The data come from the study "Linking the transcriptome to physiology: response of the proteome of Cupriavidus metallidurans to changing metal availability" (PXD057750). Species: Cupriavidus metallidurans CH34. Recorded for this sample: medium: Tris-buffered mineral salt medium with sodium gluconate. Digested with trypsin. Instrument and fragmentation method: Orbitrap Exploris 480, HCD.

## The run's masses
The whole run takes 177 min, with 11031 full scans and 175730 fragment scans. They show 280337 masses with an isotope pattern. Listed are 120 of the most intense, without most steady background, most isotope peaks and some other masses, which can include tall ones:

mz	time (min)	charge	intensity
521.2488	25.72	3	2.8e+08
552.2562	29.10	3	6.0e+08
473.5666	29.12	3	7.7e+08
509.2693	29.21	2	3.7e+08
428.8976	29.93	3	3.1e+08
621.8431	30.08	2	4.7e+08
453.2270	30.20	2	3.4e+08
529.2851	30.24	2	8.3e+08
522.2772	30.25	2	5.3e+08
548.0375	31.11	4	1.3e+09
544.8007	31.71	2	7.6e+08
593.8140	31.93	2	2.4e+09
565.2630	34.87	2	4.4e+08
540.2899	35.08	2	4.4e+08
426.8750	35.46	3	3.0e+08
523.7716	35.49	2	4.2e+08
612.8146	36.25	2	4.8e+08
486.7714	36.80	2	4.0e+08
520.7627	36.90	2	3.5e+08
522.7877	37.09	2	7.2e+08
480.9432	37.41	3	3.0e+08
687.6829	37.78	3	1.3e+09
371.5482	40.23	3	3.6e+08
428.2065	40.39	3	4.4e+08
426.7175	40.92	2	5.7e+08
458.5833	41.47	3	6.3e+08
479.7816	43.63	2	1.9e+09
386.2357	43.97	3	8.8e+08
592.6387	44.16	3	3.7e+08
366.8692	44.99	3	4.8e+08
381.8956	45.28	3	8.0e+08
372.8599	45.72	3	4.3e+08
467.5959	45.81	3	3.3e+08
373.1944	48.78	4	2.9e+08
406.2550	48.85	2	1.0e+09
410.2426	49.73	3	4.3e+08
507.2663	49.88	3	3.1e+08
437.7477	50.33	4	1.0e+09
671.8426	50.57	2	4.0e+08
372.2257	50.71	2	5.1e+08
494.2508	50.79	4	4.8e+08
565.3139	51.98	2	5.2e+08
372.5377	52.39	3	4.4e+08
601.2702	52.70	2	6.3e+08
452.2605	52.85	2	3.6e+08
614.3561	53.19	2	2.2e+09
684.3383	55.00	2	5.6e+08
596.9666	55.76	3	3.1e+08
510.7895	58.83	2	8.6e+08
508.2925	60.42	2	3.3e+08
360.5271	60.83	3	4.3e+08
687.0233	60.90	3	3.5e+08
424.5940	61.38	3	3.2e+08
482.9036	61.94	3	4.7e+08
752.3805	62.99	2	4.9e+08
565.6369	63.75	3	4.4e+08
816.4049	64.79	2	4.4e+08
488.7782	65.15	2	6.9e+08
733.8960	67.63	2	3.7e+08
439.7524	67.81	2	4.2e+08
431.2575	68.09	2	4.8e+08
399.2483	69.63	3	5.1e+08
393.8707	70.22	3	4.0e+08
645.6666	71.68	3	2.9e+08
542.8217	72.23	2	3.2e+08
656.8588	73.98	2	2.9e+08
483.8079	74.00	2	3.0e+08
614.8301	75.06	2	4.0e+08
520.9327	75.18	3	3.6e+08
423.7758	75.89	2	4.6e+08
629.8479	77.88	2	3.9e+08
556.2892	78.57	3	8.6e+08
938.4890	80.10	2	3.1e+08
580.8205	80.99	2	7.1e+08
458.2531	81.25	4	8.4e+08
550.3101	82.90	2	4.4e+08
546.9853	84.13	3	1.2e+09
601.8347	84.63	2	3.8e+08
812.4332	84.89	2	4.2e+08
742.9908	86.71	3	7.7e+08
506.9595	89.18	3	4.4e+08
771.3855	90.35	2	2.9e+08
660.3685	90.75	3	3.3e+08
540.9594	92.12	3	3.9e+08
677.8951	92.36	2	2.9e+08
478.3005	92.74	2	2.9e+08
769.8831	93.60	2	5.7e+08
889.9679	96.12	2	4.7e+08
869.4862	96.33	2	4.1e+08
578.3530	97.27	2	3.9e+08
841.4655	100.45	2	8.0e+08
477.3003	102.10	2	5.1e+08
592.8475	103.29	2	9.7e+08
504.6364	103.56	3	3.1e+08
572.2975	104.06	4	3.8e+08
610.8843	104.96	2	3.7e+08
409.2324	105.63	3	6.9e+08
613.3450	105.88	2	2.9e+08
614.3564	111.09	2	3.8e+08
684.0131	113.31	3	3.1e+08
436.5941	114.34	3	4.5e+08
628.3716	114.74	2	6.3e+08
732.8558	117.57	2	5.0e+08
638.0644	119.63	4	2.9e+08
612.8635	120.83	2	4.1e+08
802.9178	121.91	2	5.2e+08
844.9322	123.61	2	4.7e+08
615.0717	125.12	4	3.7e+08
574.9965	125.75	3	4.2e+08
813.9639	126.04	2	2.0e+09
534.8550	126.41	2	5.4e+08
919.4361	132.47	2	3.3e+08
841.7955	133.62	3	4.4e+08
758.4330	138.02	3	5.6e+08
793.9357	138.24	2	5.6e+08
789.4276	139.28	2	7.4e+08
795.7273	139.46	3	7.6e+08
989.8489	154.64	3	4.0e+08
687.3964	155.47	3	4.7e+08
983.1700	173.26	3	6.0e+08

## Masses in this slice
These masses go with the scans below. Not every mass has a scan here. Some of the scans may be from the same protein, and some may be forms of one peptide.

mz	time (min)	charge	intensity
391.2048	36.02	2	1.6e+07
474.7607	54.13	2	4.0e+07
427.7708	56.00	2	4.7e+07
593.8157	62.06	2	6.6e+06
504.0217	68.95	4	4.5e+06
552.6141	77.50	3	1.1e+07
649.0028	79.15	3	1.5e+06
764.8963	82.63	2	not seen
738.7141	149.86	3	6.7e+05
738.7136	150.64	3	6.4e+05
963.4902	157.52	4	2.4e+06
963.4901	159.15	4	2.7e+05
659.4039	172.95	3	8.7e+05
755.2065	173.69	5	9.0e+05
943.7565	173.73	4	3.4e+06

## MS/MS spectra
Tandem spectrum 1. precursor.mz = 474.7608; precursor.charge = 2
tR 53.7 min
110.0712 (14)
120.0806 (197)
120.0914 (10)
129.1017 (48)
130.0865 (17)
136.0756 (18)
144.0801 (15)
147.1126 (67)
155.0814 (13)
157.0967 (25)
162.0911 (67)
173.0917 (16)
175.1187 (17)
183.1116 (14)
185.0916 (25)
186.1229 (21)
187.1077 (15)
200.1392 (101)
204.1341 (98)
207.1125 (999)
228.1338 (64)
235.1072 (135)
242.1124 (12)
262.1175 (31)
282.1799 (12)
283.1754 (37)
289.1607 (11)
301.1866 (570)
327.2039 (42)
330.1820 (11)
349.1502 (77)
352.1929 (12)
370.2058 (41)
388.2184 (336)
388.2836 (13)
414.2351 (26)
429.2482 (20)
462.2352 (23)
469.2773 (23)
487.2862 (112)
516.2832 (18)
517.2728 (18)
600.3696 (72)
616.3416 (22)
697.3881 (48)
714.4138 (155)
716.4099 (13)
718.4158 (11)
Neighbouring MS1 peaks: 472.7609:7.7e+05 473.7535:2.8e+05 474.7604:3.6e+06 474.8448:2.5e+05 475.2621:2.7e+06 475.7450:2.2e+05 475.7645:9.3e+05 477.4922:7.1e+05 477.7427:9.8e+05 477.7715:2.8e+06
Peak labels:
120.0806	imm(F)
129.1017	y1-H2O
130.0865	y1-NH3
147.1126	y1
155.0814	int(PG)
157.0967	int(SP-CO)
185.0916	int(SP)
186.1229	y2-H2O
187.1077	y2-NH3
200.1392	int(NL-CO)
204.1341	y2
207.1125	a2
228.1338	int(NL)
235.1072	b2
242.1124	int(SPG)
262.1175	int(FN)
283.1754	y3-H2O
301.1866	y3
327.2039	int(NLV)
349.1502	b3
370.2058	y4-H2O
388.2184	y4
414.2351	int(NLVS)
462.2352	b4
469.2773	y5-H2O
487.2862	y5
600.3696	y6
697.3881	y7-NH3
714.4138	y7
Best candidate: SFNLVSPGK
ID confidence: confident, 99%
Source protein: Inorganic pyrophosphatase (ppa, Q1LQL2)

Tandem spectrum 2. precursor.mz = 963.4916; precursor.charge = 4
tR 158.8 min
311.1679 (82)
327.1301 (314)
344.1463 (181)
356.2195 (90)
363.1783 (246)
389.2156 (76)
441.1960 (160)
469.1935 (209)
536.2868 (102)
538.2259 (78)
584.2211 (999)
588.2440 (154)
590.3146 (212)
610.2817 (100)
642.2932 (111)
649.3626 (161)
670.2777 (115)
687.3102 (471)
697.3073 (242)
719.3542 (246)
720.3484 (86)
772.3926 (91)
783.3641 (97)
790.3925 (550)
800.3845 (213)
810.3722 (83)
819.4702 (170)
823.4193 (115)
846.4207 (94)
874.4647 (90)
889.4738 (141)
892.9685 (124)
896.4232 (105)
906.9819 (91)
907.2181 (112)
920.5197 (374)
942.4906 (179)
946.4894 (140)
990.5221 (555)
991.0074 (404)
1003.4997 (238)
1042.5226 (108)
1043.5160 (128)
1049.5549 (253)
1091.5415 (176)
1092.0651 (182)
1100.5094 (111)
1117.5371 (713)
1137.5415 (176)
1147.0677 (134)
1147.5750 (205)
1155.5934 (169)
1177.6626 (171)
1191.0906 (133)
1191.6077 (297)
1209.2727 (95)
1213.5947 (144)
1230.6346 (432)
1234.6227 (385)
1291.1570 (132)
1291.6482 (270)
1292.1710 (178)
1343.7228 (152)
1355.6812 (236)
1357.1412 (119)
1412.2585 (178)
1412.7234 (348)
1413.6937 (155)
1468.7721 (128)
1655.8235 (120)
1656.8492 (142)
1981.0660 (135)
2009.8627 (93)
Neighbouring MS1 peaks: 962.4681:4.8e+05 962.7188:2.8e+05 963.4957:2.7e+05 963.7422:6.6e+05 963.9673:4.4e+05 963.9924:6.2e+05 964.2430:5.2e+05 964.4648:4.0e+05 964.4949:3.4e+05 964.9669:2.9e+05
Peak labels:
327.1301	int(PND)
356.2195	int(IIE)
389.2156	y3
536.2868	y4
588.2440	int(PNDFN)
649.3626	y5
687.3102	int(PNDFNV)
819.4702	y7
823.4193	y22³⁺
920.5197	y8
990.5221	y17²⁺
1049.5549	y9
1091.5415	y19²⁺
1147.0677	y20-NH3²⁺
1147.5750	y20-NH3²⁺+i
1155.5934	y20²⁺
1177.6626	y10
1191.0906	y21²⁺
1234.6227	y22²⁺
1291.1570	y23²⁺
1291.6482	y23²⁺+i
1355.6812	y24²⁺
1468.7721	y26²⁺
1655.8235	y14
Best candidate: DLPNDFNVIIEISAQSDPVKYEADKETGLLFVDR
ID confidence: probable, 90%
Source protein: Inorganic pyrophosphatase (ppa, Q1LQL2)

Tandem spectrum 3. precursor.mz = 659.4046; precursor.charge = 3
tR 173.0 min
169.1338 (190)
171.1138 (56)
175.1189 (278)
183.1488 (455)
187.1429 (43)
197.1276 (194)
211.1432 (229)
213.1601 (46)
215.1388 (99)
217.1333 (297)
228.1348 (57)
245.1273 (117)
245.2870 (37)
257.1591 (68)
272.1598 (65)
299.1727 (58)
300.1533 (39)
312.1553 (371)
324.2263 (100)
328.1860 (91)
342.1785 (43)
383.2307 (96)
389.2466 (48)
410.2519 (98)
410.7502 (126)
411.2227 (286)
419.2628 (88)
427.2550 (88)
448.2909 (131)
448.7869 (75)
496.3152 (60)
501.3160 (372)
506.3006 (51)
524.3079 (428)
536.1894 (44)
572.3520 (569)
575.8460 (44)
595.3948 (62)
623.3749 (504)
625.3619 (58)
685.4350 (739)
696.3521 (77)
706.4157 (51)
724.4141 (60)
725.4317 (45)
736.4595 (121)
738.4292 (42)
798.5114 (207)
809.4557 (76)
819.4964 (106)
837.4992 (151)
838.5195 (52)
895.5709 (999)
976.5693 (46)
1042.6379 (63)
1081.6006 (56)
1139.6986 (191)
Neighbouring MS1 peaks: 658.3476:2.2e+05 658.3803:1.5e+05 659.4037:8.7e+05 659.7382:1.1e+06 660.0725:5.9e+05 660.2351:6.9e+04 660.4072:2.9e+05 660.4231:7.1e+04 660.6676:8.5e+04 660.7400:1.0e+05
Peak labels:
169.1338	a2
171.1138	int(AV)
175.1189	y1
183.1488	int(PI-CO)
187.1429	int(IT-CO)
197.1276	b2
211.1432	int(PI)
213.1601	int(VL)
215.1388	int(IT)
217.1333	int(PF-CO)
228.1348	int(GAV)
245.1273	int(PF)
257.1591	y2-NH3
299.1727	int(AGAV)
312.1553	b3
324.2263	int(PIL)
328.1860	int(DVL)
342.1785	int(PFP)
383.2307	a4
411.2227	b4
427.2550	int(VDVL)
448.2909	y9²⁺
496.3152	a5
501.3160	y5
506.3006	b5-H2O
524.3079	b5
572.3520	y6
623.3749	b6
685.4350	y7
736.4595	b7
798.5114	y8
819.4964	b8-H2O
837.4992	b8
895.5709	y9
1042.6379	y10
1139.6986	y11
Best candidate: PVDVLVITPFPILAGAVVR
ID confidence: confident, 99%
Source protein: Inorganic pyrophosphatase (ppa, Q1LQL2)

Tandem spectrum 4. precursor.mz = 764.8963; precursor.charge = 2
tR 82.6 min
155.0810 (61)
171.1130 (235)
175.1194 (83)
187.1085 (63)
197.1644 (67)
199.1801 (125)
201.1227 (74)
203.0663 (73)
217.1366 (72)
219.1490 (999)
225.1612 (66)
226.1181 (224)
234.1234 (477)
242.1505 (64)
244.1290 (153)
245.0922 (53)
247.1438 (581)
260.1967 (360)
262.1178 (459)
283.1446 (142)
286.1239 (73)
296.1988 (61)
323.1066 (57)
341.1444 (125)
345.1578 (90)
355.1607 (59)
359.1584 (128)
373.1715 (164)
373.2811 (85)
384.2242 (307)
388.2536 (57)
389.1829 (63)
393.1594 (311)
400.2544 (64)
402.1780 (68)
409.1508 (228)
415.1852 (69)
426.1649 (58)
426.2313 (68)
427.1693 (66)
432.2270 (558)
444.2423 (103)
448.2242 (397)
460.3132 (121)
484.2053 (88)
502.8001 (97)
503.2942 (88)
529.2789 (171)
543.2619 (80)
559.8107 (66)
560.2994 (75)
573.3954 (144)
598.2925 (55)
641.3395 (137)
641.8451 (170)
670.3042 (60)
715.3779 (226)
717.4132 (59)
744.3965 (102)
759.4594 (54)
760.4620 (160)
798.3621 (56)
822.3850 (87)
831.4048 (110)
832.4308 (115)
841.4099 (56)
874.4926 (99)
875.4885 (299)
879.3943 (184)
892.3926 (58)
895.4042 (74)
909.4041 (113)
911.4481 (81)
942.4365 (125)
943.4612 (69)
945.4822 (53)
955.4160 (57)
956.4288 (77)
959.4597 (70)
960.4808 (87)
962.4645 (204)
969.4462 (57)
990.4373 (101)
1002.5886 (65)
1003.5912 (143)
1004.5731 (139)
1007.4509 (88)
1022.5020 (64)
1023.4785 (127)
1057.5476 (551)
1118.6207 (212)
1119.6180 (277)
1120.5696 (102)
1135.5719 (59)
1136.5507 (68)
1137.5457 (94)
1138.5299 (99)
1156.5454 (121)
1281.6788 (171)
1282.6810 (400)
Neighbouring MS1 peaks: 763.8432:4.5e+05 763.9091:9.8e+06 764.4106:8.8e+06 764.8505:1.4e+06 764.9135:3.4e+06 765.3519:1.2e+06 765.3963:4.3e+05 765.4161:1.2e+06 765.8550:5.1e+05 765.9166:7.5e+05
Peak labels:
171.1130	b2
260.1967	y2
355.1607	b4-H2O
373.1715	b4
388.2536	y3
529.2789	y9²⁺
717.4132	y6
832.4308	y7
895.4042	b9-H2O
943.4612	y8-NH3
960.4808	y8
1057.5476	y9
Best candidate: GLSDVPQN[Deamidated]TLDQIK
ID confidence: probable, 85%
Source protein: Inorganic pyrophosphatase (ppa, Q1LQL2)

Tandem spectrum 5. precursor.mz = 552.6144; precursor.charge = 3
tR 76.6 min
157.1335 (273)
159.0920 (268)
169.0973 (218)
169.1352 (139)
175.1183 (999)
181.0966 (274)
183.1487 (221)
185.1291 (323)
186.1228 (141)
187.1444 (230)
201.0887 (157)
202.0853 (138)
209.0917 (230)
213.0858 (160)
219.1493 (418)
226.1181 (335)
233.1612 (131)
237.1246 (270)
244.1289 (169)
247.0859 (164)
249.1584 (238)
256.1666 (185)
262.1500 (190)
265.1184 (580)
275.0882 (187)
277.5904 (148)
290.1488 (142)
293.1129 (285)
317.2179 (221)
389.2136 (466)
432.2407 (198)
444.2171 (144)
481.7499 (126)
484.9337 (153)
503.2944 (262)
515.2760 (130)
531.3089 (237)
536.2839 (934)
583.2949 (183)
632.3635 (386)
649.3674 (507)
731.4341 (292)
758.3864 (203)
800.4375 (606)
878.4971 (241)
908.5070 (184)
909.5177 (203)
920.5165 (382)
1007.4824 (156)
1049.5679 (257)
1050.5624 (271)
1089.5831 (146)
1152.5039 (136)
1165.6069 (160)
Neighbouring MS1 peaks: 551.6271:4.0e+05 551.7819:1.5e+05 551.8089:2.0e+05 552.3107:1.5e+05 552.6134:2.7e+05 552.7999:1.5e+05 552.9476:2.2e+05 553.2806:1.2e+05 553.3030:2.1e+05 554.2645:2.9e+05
Relative to scan 2, the neutral mass is about 2195.12 Da lighter. The peaks in common include that scan's y3, y4, y5, y8 and y9.
Peak labels:
175.1183	y1
265.1184	a2
290.1488	y2
293.1129	b2
389.2136	y3
536.2839	y4
649.3674	y5
920.5165	y8
1007.4824	b9
1049.5679	y9
1050.5624	y9+i
Best candidate: YEADKETGLLFVDR
ID confidence: confident, 99%
Source protein: Inorganic pyrophosphatase (ppa, Q1LQL2)

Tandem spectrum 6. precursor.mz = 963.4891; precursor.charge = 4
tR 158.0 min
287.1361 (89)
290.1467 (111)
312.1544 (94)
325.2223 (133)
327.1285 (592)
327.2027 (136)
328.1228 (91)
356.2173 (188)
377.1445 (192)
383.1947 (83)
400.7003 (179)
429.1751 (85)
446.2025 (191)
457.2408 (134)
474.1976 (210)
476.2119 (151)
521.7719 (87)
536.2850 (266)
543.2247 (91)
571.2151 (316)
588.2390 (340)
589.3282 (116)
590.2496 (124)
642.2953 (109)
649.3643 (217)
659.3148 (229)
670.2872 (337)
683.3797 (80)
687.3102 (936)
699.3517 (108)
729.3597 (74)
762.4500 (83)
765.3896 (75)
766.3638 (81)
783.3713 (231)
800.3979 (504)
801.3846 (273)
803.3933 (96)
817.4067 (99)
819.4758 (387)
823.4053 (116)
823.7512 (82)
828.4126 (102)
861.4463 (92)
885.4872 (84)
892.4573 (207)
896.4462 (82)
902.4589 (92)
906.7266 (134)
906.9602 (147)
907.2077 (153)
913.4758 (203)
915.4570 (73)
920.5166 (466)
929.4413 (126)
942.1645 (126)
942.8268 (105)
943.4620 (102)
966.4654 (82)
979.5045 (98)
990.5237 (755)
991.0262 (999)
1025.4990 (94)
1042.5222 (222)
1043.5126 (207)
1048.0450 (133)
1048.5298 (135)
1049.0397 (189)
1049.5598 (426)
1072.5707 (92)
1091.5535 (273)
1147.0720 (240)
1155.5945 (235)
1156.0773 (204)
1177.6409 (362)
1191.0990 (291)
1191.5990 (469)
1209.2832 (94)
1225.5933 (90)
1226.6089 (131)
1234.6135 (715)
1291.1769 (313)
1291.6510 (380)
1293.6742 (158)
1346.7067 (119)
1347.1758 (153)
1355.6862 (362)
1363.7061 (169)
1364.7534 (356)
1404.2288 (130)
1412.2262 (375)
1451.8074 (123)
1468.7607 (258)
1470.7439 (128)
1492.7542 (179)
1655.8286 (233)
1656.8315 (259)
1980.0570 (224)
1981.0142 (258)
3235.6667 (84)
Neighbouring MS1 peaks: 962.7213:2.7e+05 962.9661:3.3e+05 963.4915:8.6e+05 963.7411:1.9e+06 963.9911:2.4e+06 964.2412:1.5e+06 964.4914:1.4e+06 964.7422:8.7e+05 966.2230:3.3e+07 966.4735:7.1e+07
Same precursor as scan 2. Recurring here: scan 2's y19²⁺, y20²⁺, y21²⁺, y22²⁺, y22³⁺, y23²⁺, y24²⁺ and y26²⁺.
Peak labels:
287.1361	int(SAQ)
290.1467	y2
312.1544	int(DPV)
325.2223	int(PVK)
327.1285	int(PND)
327.2027	int(NVI)
356.2173	int(IIE)
377.1445	int(NDF)
474.1976	int(PNDF)
476.2119	int(DFNV)
536.2850	y4
588.2390	int(PNDFN)
589.3282	y10²⁺
649.3643	y5
687.3102	int(PNDFNV)
762.4500	y6
819.4758	y7
823.4053	y22³⁺
828.4126	y14²⁺
892.4573	y15²⁺
920.5166	y8
979.5045	y26³⁺
990.5237	y17²⁺
991.0262	y17²⁺+i
1048.0450	y18²⁺
1049.5598	y9
1091.5535	y19²⁺
1147.0720	y20-NH3²⁺
1155.5945	y20²⁺
1177.6409	y10
1191.0990	y21²⁺
1191.5990	y21²⁺+i
1225.5933	y22-H2O²⁺
1234.6135	y22²⁺
1291.1769	y23²⁺
1346.7067	y12-NH3
1347.1758	y24-NH3²⁺
1355.6862	y24²⁺
1363.7061	y12
1412.2262	y25²⁺
1468.7607	y26²⁺
1470.7439	b13
1492.7542	y13
1655.8286	y14
1656.8315	y14+i
1980.0570	y17
Best candidate: DLPNDFNVIIEISAQSDPVKYEADKETGLLFVDR
ID confidence: confident, 98%
Source protein: Inorganic pyrophosphatase (ppa, Q1LQL2)

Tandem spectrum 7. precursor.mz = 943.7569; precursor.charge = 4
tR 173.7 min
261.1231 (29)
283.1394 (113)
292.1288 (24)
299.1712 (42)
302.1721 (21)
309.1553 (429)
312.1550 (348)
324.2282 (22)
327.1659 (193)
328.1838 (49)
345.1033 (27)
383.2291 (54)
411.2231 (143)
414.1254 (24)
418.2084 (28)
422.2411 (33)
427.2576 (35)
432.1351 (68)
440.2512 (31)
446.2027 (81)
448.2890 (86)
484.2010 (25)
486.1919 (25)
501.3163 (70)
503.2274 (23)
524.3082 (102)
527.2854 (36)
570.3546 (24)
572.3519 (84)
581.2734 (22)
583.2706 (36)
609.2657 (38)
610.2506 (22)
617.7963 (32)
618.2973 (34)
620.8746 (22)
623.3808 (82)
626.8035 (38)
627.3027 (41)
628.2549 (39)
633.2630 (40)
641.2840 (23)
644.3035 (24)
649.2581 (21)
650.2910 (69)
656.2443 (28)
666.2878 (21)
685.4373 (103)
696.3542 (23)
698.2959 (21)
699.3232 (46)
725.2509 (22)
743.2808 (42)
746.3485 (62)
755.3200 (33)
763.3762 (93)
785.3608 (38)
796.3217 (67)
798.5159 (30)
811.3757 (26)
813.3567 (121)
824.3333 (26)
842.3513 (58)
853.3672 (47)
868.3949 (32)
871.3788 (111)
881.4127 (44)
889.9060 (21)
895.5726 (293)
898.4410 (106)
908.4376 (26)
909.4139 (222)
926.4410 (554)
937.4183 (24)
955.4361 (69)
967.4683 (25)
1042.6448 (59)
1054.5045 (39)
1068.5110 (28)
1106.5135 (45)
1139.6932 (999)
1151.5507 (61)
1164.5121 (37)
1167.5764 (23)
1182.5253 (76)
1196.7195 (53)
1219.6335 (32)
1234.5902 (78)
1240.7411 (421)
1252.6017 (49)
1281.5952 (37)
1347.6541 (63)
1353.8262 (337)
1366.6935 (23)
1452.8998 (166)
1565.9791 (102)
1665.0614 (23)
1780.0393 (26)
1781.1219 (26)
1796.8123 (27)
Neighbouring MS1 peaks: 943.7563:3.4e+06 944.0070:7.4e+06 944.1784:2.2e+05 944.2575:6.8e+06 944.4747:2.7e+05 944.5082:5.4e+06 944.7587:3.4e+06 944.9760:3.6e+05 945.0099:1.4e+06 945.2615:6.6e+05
Relative to scan 3, this peptide measures about 1795.81 Da heavier. Recurring here: that scan's y5, y6, y7, y8, y9, y9²⁺, y10 and y11.
Peak labels:
261.1231	b2
283.1394	int(PAN)
299.1712	int(AGAV)
302.1721	int(TLS)
309.1553	int(PQT-H2O)
312.1550	int(DPV)
324.2282	int(PIL)
327.1659	int(PQT)
328.1838	int(DVL)
345.1033	int(GDGD)
411.2231	int(PVDV)
418.2084	a4
427.2576	int(VDVL)
440.2512	int(IPQT)
446.2027	b4
448.2890	y9²⁺
501.3163	y5
503.2274	int(PANYG)
524.3082	int(PVDVL)
527.2854	int(PQTLS)
570.3546	y11²⁺
572.3519	y6
581.2734	a5
609.2657	b5
620.8746	y12²⁺
623.3808	int(PVDVLV)
649.2581	b6-NH3
650.2910	int(PANYGF)
666.2878	b6
685.4373	y7
785.3608	a7
798.5159	y8
813.3567	b7
895.5726	y9
898.4410	a8
908.4376	b8-H2O
909.4139	b8-NH3
926.4410	b8
1042.6448	y10
1139.6932	y11
1151.5507	b10
1234.5902	b11-H2O
1240.7411	y12
1252.6017	b11
1353.8262	y13
1452.8998	y14
1565.9791	y15
1665.0614	y16
1796.8123	b17
Best candidate: YPANYGFIPQTLSGDGDPVDVLVITPFPILAGAVVR
ID confidence: confident, 99%
Source protein: Inorganic pyrophosphatase (ppa, Q1LQL2)

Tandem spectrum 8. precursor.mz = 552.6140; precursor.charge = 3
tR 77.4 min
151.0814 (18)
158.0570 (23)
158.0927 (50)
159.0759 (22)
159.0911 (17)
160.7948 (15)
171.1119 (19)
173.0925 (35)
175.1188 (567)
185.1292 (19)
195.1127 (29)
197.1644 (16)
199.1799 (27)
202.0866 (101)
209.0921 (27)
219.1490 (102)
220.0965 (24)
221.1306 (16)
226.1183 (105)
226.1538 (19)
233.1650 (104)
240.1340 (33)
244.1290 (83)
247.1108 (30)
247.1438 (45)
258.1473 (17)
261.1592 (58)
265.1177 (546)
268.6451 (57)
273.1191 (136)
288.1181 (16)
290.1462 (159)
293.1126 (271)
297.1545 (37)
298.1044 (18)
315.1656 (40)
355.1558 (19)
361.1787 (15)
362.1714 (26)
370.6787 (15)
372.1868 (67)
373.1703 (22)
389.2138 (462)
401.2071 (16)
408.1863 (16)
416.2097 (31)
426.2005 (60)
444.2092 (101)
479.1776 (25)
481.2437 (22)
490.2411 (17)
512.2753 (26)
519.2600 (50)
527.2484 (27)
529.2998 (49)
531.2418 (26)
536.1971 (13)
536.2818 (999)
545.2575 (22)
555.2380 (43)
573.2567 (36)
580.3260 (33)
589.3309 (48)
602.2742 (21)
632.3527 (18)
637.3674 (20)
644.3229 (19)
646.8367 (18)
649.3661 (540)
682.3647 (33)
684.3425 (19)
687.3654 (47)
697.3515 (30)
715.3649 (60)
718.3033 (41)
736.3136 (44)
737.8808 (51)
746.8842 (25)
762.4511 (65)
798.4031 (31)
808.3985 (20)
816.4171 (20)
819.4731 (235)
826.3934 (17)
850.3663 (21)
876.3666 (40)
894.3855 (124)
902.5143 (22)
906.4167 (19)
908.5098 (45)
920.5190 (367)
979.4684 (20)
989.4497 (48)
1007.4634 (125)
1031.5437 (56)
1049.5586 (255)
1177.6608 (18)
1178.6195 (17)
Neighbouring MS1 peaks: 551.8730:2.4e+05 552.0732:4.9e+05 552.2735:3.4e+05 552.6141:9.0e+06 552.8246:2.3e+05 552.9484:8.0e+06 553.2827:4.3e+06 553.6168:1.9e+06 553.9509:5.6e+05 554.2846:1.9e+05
Same precursor as scan 5. The peaks in common include scan 5's b9, y1, y2, y3, y4, y5, y8 and y9.
Peak labels:
158.0927	y1-NH3
159.0759	int(TG)
171.1119	int(GL)
175.1188	y1
195.1127	y3²⁺
219.1490	int(FV-CO)
233.1650	int(LF-CO)
244.1290	int(DK)
247.1438	int(FV)
261.1592	int(LF)
265.1177	a2
268.6451	y4²⁺
273.1191	y2-NH3
288.1181	int(ETG)
290.1462	y2
293.1126	b2
315.1656	int(ADK)
362.1714	int(FVD)
372.1868	y3-NH3
373.1703	int(DKE)
389.2138	y3
444.2092	int(EADK)
479.1776	b4
519.2600	y4-NH3
536.2818	y4
580.3260	y10-H2O²⁺
589.3309	y10²⁺
649.3661	y5
682.3647	y12²⁺
718.3033	b6-H2O
736.3136	b6
737.8808	y13-H2O²⁺
746.8842	y13²⁺
762.4511	y6
819.4731	y7
876.3666	b8-H2O
894.3855	b8
902.5143	y8-H2O
920.5190	y8
979.4684	a9
989.4497	b9-H2O
1007.4634	b9
1031.5437	y9-H2O
1049.5586	y9
1177.6608	y10
Best candidate: YEADKETGLLFVDR
ID confidence: confident, 99%
Source protein: Inorganic pyrophosphatase (ppa, Q1LQL2)

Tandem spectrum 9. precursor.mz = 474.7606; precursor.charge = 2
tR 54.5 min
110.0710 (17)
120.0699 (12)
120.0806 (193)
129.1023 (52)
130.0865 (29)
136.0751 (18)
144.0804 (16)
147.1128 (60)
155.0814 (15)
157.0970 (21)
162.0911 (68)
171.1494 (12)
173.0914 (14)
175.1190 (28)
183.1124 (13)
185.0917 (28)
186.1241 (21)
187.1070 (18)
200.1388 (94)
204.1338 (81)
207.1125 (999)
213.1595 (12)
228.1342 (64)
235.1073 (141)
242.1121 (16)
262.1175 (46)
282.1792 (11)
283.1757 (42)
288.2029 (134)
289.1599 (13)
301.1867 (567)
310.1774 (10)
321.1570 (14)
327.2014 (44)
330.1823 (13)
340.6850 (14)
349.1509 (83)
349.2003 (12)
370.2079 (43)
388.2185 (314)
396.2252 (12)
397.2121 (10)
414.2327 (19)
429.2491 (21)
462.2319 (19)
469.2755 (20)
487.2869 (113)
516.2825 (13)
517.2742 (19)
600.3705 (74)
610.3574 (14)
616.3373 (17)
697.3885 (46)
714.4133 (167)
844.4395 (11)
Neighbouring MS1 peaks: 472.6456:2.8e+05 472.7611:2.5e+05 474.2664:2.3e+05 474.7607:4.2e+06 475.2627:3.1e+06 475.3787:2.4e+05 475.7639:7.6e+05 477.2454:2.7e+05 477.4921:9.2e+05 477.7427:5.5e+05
The same precursor as scan 1. Shared peaks include scan 1's b4, y1, y2, y3, y4, y5, y6 and y7.
Peak labels:
120.0806	imm(F)
129.1023	y1-H2O
130.0865	y1-NH3
147.1128	y1
155.0814	int(PG)
157.0970	int(SP-CO)
185.0917	int(SP)
186.1241	y2-H2O
187.1070	y2-NH3
200.1388	int(NL-CO)
204.1338	y2
207.1125	a2
213.1595	int(LV)
228.1342	int(NL)
235.1073	b2
242.1121	int(SPG)
262.1175	int(FN)
283.1757	y3-H2O
301.1867	y3
321.1570	a3
327.2014	int(NLV)
349.1509	b3
349.2003	y7-NH3²⁺
370.2079	y4-H2O
388.2185	y4
414.2327	int(NLVS)
462.2319	b4
469.2755	y5-H2O
487.2869	y5
600.3705	y6
697.3885	y7-NH3
714.4133	y7
Best candidate: SFNLVSPGK
ID confidence: confident, 99%
Source protein: Inorganic pyrophosphatase (ppa, Q1LQL2)

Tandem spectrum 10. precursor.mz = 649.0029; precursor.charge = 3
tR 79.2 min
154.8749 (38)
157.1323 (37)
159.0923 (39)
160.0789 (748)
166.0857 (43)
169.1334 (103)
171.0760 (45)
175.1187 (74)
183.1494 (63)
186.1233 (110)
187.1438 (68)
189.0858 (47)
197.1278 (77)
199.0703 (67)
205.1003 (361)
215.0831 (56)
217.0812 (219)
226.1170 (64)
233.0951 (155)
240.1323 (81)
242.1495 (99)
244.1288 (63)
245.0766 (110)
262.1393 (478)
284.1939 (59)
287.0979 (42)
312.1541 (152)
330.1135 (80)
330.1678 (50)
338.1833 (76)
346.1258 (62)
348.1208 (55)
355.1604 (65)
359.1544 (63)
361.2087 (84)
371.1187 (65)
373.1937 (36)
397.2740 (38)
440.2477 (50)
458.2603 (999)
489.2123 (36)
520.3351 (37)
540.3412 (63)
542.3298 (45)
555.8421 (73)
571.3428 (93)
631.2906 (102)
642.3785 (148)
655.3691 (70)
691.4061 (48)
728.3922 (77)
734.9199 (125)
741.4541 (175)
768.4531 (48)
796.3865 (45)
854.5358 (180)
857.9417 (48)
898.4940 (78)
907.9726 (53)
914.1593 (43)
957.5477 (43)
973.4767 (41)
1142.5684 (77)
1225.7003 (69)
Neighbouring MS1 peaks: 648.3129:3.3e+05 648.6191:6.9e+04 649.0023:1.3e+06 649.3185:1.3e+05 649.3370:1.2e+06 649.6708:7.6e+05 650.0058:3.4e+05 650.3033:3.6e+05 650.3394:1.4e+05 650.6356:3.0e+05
Peak labels:
169.1334	int(PV-CO)
189.0858	int(TD-CO)
197.1278	int(PV)
199.0703	int(TD-H2O)
205.1003	a2
215.0831	b2-H2O
217.0812	int(TD)
233.0951	b2
244.1288	y2-H2O
245.0766	int(DE)
262.1393	y2
284.1939	int(LVA)
312.1541	int(PVD)
330.1135	b3-H2O
346.1258	int(TDE)
348.1208	b3
359.1544	int(SGVD)
361.2087	y3
440.2477	y4-H2O
458.2603	y4
520.3351	y9²⁺
555.8421	y10²⁺
571.3428	y5
642.3785	y6
691.4061	y13²⁺
734.9199	y14²⁺
741.4541	y7
854.5358	y8
1225.7003	y11
Best candidate: MTDESGVDAK[Carbamidomethyl]LVAIPVDK
ID confidence: probable, 90%
Source protein: Inorganic pyrophosphatase (ppa, Q1LQL2)

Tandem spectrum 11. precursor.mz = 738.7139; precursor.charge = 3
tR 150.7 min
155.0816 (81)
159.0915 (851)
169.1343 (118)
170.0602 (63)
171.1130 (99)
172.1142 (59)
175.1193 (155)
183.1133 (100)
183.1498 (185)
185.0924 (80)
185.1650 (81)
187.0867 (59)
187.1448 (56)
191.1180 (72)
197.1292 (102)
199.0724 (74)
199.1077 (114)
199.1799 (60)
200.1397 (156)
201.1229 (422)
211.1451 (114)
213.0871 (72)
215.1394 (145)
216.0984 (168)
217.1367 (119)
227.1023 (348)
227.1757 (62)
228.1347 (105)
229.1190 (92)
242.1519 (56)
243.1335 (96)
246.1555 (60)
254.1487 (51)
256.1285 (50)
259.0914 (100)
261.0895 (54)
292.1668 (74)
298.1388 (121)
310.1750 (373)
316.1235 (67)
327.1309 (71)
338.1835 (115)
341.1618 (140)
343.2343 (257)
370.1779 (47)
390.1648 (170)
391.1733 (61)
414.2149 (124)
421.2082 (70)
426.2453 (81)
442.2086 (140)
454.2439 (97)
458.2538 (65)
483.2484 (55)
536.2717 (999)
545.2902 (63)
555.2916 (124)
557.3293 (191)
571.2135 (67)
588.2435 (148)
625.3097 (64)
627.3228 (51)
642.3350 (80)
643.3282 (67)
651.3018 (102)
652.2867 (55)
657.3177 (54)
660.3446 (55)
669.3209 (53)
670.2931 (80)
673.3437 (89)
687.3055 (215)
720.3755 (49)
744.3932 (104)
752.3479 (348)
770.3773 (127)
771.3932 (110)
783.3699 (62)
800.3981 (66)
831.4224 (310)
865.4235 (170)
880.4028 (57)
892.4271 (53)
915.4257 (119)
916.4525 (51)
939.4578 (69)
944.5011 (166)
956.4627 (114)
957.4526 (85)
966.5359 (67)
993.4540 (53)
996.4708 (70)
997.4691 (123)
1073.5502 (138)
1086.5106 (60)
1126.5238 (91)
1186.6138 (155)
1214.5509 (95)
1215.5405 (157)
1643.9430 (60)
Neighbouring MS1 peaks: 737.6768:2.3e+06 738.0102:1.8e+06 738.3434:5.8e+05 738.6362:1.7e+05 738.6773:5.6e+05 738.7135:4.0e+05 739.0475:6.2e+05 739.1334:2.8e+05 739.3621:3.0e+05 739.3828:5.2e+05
Peak labels:
201.1229	a2
229.1190	b2
343.2343	y3
458.2538	y4
545.2902	y5
673.3437	y6
744.3932	y7
831.4224	y8
915.4257	b8
944.5011	y9
1073.5502	y10
1186.6138	y11
Best candidate: DLPNDFNVIIEISAQSDPVK
ID confidence: confident, 99%
Source protein: Inorganic pyrophosphatase (ppa, Q1LQL2)
Likely interfering peptide: TPGWISQWEEMITDPEYK (3+, m/z 737.34): b2 199.1077, b3 256.1285, y2 310.1750, b4 442.2086, y4 536.2717, b5 555.2916, y5 651.3018, y6 752.3479, b8 956.4627, y8 996.4708, b10 1214.5509

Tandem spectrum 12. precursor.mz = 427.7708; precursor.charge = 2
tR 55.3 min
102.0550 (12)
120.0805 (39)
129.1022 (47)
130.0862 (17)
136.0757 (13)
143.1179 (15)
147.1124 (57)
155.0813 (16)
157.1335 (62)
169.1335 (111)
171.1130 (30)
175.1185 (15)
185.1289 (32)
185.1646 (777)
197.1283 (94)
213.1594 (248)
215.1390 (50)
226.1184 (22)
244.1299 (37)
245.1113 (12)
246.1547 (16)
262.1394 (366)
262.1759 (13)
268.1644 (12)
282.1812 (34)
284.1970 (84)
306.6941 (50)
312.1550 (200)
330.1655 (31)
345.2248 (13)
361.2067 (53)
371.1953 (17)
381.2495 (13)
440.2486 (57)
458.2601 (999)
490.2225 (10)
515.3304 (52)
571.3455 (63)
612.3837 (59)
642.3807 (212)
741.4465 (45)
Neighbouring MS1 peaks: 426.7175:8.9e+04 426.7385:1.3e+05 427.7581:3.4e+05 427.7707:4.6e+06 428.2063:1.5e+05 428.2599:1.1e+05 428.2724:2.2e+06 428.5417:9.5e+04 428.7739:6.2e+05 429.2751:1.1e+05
Relative to scan 10, this peptide measures about 1090.46 Da lighter. Recurring here: scan 10's y2, y3, y4, y5, y6 and y7.
Peak labels:
129.1022	y1-H2O
130.0862	y1-NH3
143.1179	int(VA-CO)
147.1124	y1
157.1335	int(AI-CO)
169.1335	int(PV-CO)
171.1130	int(VA)
185.1289	int(AI)
185.1646	a2
197.1283	int(PV)
213.1594	b2
244.1299	y2-H2O
245.1113	y2-NH3
262.1394	y2
282.1812	int(AIP)
284.1970	b3
312.1550	int(PVD)
361.2067	y3
381.2495	int(VAIP)
440.2486	y4-H2O
458.2601	y4
571.3455	y5
642.3807	y6
741.4465	y7
Best candidate: LVAIPVDK
ID confidence: confident, 99%
Source protein: Inorganic pyrophosphatase (ppa, Q1LQL2)

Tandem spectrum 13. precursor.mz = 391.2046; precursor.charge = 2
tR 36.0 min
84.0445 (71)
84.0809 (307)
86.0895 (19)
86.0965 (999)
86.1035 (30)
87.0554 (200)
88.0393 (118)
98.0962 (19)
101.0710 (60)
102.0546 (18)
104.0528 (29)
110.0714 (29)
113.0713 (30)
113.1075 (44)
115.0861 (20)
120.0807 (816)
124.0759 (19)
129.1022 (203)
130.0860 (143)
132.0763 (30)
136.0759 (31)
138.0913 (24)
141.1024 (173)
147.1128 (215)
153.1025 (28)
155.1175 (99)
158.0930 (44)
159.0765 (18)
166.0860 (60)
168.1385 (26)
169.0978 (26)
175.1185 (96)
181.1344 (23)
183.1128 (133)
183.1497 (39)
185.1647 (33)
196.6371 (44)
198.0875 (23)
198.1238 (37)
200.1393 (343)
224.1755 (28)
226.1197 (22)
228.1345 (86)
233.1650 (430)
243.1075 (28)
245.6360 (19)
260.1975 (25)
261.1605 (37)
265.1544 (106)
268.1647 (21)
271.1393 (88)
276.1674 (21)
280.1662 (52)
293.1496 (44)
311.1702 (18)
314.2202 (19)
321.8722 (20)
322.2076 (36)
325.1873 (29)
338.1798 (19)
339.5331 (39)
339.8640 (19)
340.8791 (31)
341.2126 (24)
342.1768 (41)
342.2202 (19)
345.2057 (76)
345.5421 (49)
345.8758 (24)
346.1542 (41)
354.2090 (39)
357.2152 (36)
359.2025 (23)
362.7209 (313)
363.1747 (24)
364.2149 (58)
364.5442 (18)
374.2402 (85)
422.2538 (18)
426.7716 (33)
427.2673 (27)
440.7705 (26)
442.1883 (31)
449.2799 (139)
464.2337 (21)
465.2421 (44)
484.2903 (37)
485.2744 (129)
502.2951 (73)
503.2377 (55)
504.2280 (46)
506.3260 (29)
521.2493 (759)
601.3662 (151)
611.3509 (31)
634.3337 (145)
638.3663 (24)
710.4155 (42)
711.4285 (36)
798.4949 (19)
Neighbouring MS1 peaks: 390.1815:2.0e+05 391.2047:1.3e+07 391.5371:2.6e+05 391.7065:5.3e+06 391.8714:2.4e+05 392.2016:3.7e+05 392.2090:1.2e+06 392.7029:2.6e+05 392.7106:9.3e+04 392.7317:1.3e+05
Peak labels:
86.0965	imm(L/I)
104.0528	imm(M)
120.0807	imm(F)
158.0930	y1-NH3
159.0765	int(GT)
175.1185	y1
233.1650	a2
261.1605	b2
346.1542	y3-NH3
363.1747	y3
464.2337	y4
503.2377	y5-H2O
504.2280	y5-NH3
521.2493	y5
634.3337	y6
Best candidate: FIGTGMR
ID confidence: confident, 98%
Source protein: Inorganic pyrophosphatase (ppa, Q1LQL2)

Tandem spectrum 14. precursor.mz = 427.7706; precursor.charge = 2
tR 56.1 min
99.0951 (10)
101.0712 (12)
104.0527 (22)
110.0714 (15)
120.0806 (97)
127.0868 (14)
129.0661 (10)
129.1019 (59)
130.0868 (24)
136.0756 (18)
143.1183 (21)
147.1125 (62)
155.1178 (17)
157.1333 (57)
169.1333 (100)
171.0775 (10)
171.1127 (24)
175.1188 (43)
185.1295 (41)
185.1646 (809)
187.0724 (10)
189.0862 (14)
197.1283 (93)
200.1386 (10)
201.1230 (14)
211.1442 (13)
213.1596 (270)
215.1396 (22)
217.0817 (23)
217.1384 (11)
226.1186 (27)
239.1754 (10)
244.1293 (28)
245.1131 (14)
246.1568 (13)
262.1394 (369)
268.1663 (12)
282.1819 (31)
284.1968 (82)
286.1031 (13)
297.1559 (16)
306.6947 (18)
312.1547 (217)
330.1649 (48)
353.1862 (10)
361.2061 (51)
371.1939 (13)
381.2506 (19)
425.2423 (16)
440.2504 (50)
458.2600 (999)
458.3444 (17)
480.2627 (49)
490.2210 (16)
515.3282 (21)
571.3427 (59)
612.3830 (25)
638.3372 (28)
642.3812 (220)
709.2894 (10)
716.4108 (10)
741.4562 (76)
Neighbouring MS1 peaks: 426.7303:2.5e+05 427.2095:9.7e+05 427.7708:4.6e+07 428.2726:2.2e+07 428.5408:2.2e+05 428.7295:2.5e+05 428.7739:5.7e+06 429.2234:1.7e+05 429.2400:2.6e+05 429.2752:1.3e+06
Same precursor as scan 12. Shared peaks include that scan's b3, y1, y2, y3, y4, y5, y6 and y7.
Peak labels:
129.1019	y1-H2O
130.0868	y1-NH3
143.1183	int(VA-CO)
147.1125	y1
157.1333	int(AI-CO)
169.1333	int(PV-CO)
171.1127	int(VA)
185.1295	int(AI)
185.1646	a2
197.1283	int(PV)
211.1442	int(IP)
213.1596	b2
244.1293	y2-H2O
245.1131	y2-NH3
262.1394	y2
282.1819	int(AIP)
284.1968	b3
312.1547	int(PVD)
361.2061	y3
381.2506	int(VAIP)
425.2423	int(IPVD)
440.2504	y4-H2O
458.2600	y4
571.3427	y5
642.3812	y6
741.4562	y7
Best candidate: LVAIPVDK
ID confidence: confident, 99%
Source protein: Inorganic pyrophosphatase (ppa, Q1LQL2)

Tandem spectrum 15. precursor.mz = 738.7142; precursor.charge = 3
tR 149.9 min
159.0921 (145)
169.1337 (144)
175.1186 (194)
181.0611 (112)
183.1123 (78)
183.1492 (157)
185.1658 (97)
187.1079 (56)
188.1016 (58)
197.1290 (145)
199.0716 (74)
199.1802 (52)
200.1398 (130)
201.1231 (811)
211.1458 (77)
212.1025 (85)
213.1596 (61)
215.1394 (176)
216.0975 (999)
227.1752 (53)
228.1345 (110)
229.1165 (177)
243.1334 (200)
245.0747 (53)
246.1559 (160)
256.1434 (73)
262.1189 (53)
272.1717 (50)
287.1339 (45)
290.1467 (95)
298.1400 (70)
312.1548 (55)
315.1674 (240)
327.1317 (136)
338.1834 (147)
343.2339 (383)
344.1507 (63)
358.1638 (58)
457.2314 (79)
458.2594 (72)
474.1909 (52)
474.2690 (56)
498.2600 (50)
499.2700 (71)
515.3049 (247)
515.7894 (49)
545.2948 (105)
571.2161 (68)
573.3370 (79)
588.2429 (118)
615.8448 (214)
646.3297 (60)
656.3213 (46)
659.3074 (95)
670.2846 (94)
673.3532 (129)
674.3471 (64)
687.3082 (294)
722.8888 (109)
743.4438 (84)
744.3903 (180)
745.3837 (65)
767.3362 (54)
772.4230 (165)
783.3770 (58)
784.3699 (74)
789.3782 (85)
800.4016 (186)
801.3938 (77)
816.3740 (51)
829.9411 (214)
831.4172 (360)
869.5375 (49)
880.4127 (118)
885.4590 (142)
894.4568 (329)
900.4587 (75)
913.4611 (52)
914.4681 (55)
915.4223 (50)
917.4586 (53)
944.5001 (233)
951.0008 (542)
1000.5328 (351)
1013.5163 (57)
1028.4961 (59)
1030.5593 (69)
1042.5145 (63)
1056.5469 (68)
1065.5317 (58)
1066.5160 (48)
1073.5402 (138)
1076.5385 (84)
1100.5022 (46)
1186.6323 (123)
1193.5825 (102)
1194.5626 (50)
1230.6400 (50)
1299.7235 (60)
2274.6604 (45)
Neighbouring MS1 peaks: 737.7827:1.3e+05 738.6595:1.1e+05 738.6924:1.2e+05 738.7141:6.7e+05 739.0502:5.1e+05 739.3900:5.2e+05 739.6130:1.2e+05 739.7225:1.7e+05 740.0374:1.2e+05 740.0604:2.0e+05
The same precursor as scan 11. Shared peaks include that scan's y4, y5, y6, y7, y8, y9, y10 and y11.
Peak labels:
201.1231	a2
229.1165	b2
287.1339	int(SAQ)
312.1548	int(DPV)
327.1317	int(PND)
343.2339	y3
458.2594	y4
474.2690	int(FNVI)
545.2948	y5
588.2429	int(PNDFN)
656.3213	y6-NH3
673.3532	y6
687.3082	int(PNDFNV)
744.3903	y7
831.4172	y8
915.4223	b8
944.5001	y9
1028.4961	b9
1073.5402	y10
1186.6323	y11
1299.7235	y12
Best candidate: DLPNDFNVIIEISAQSDPVK
ID confidence: confident, 99%
Source protein: Inorganic pyrophosphatase (ppa, Q1LQL2)

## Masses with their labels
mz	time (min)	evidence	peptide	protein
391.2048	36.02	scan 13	FIGTGMR	ppa
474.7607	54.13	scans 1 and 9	SFNLVSPGK	ppa
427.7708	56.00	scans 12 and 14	LVAIPVDK	ppa
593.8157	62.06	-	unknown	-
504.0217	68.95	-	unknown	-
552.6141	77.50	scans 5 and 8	YEADKETGLLFVDR	ppa
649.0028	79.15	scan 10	MTDESGVDAK[Carbamidomethyl]LVAIPVDK	ppa
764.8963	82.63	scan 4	GLSDVPQN[Deamidated]TLDQIK	ppa
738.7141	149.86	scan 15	DLPNDFNVIIEISAQSDPVK	ppa
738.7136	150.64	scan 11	DLPNDFNVIIEISAQSDPVK	ppa
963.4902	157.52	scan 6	DLPNDFNVIIEISAQSDPVKYEADKETGLLFVDR	ppa
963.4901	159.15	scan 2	DLPNDFNVIIEISAQSDPVKYEADKETGLLFVDR	ppa
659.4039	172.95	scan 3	PVDVLVITPFPILAGAVVR	ppa
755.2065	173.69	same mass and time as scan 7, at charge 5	YPANYGFIPQTLSGDGDPVDVLVITPFPILAGAVVR	ppa
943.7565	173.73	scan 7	YPANYGFIPQTLSGDGDPVDVLVITPFPILAGAVVR	ppa

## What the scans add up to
- Scans 1, 2, 3, 4, 5, 6, 7, 8, 9, 10, 11, 12, 13, 14 and 15: 10 peptides of Inorganic pyrophosphatase (ppa, Q1LQL2). These scans cover residues 2-87, 96-113 and 123-136 of its 175 residues.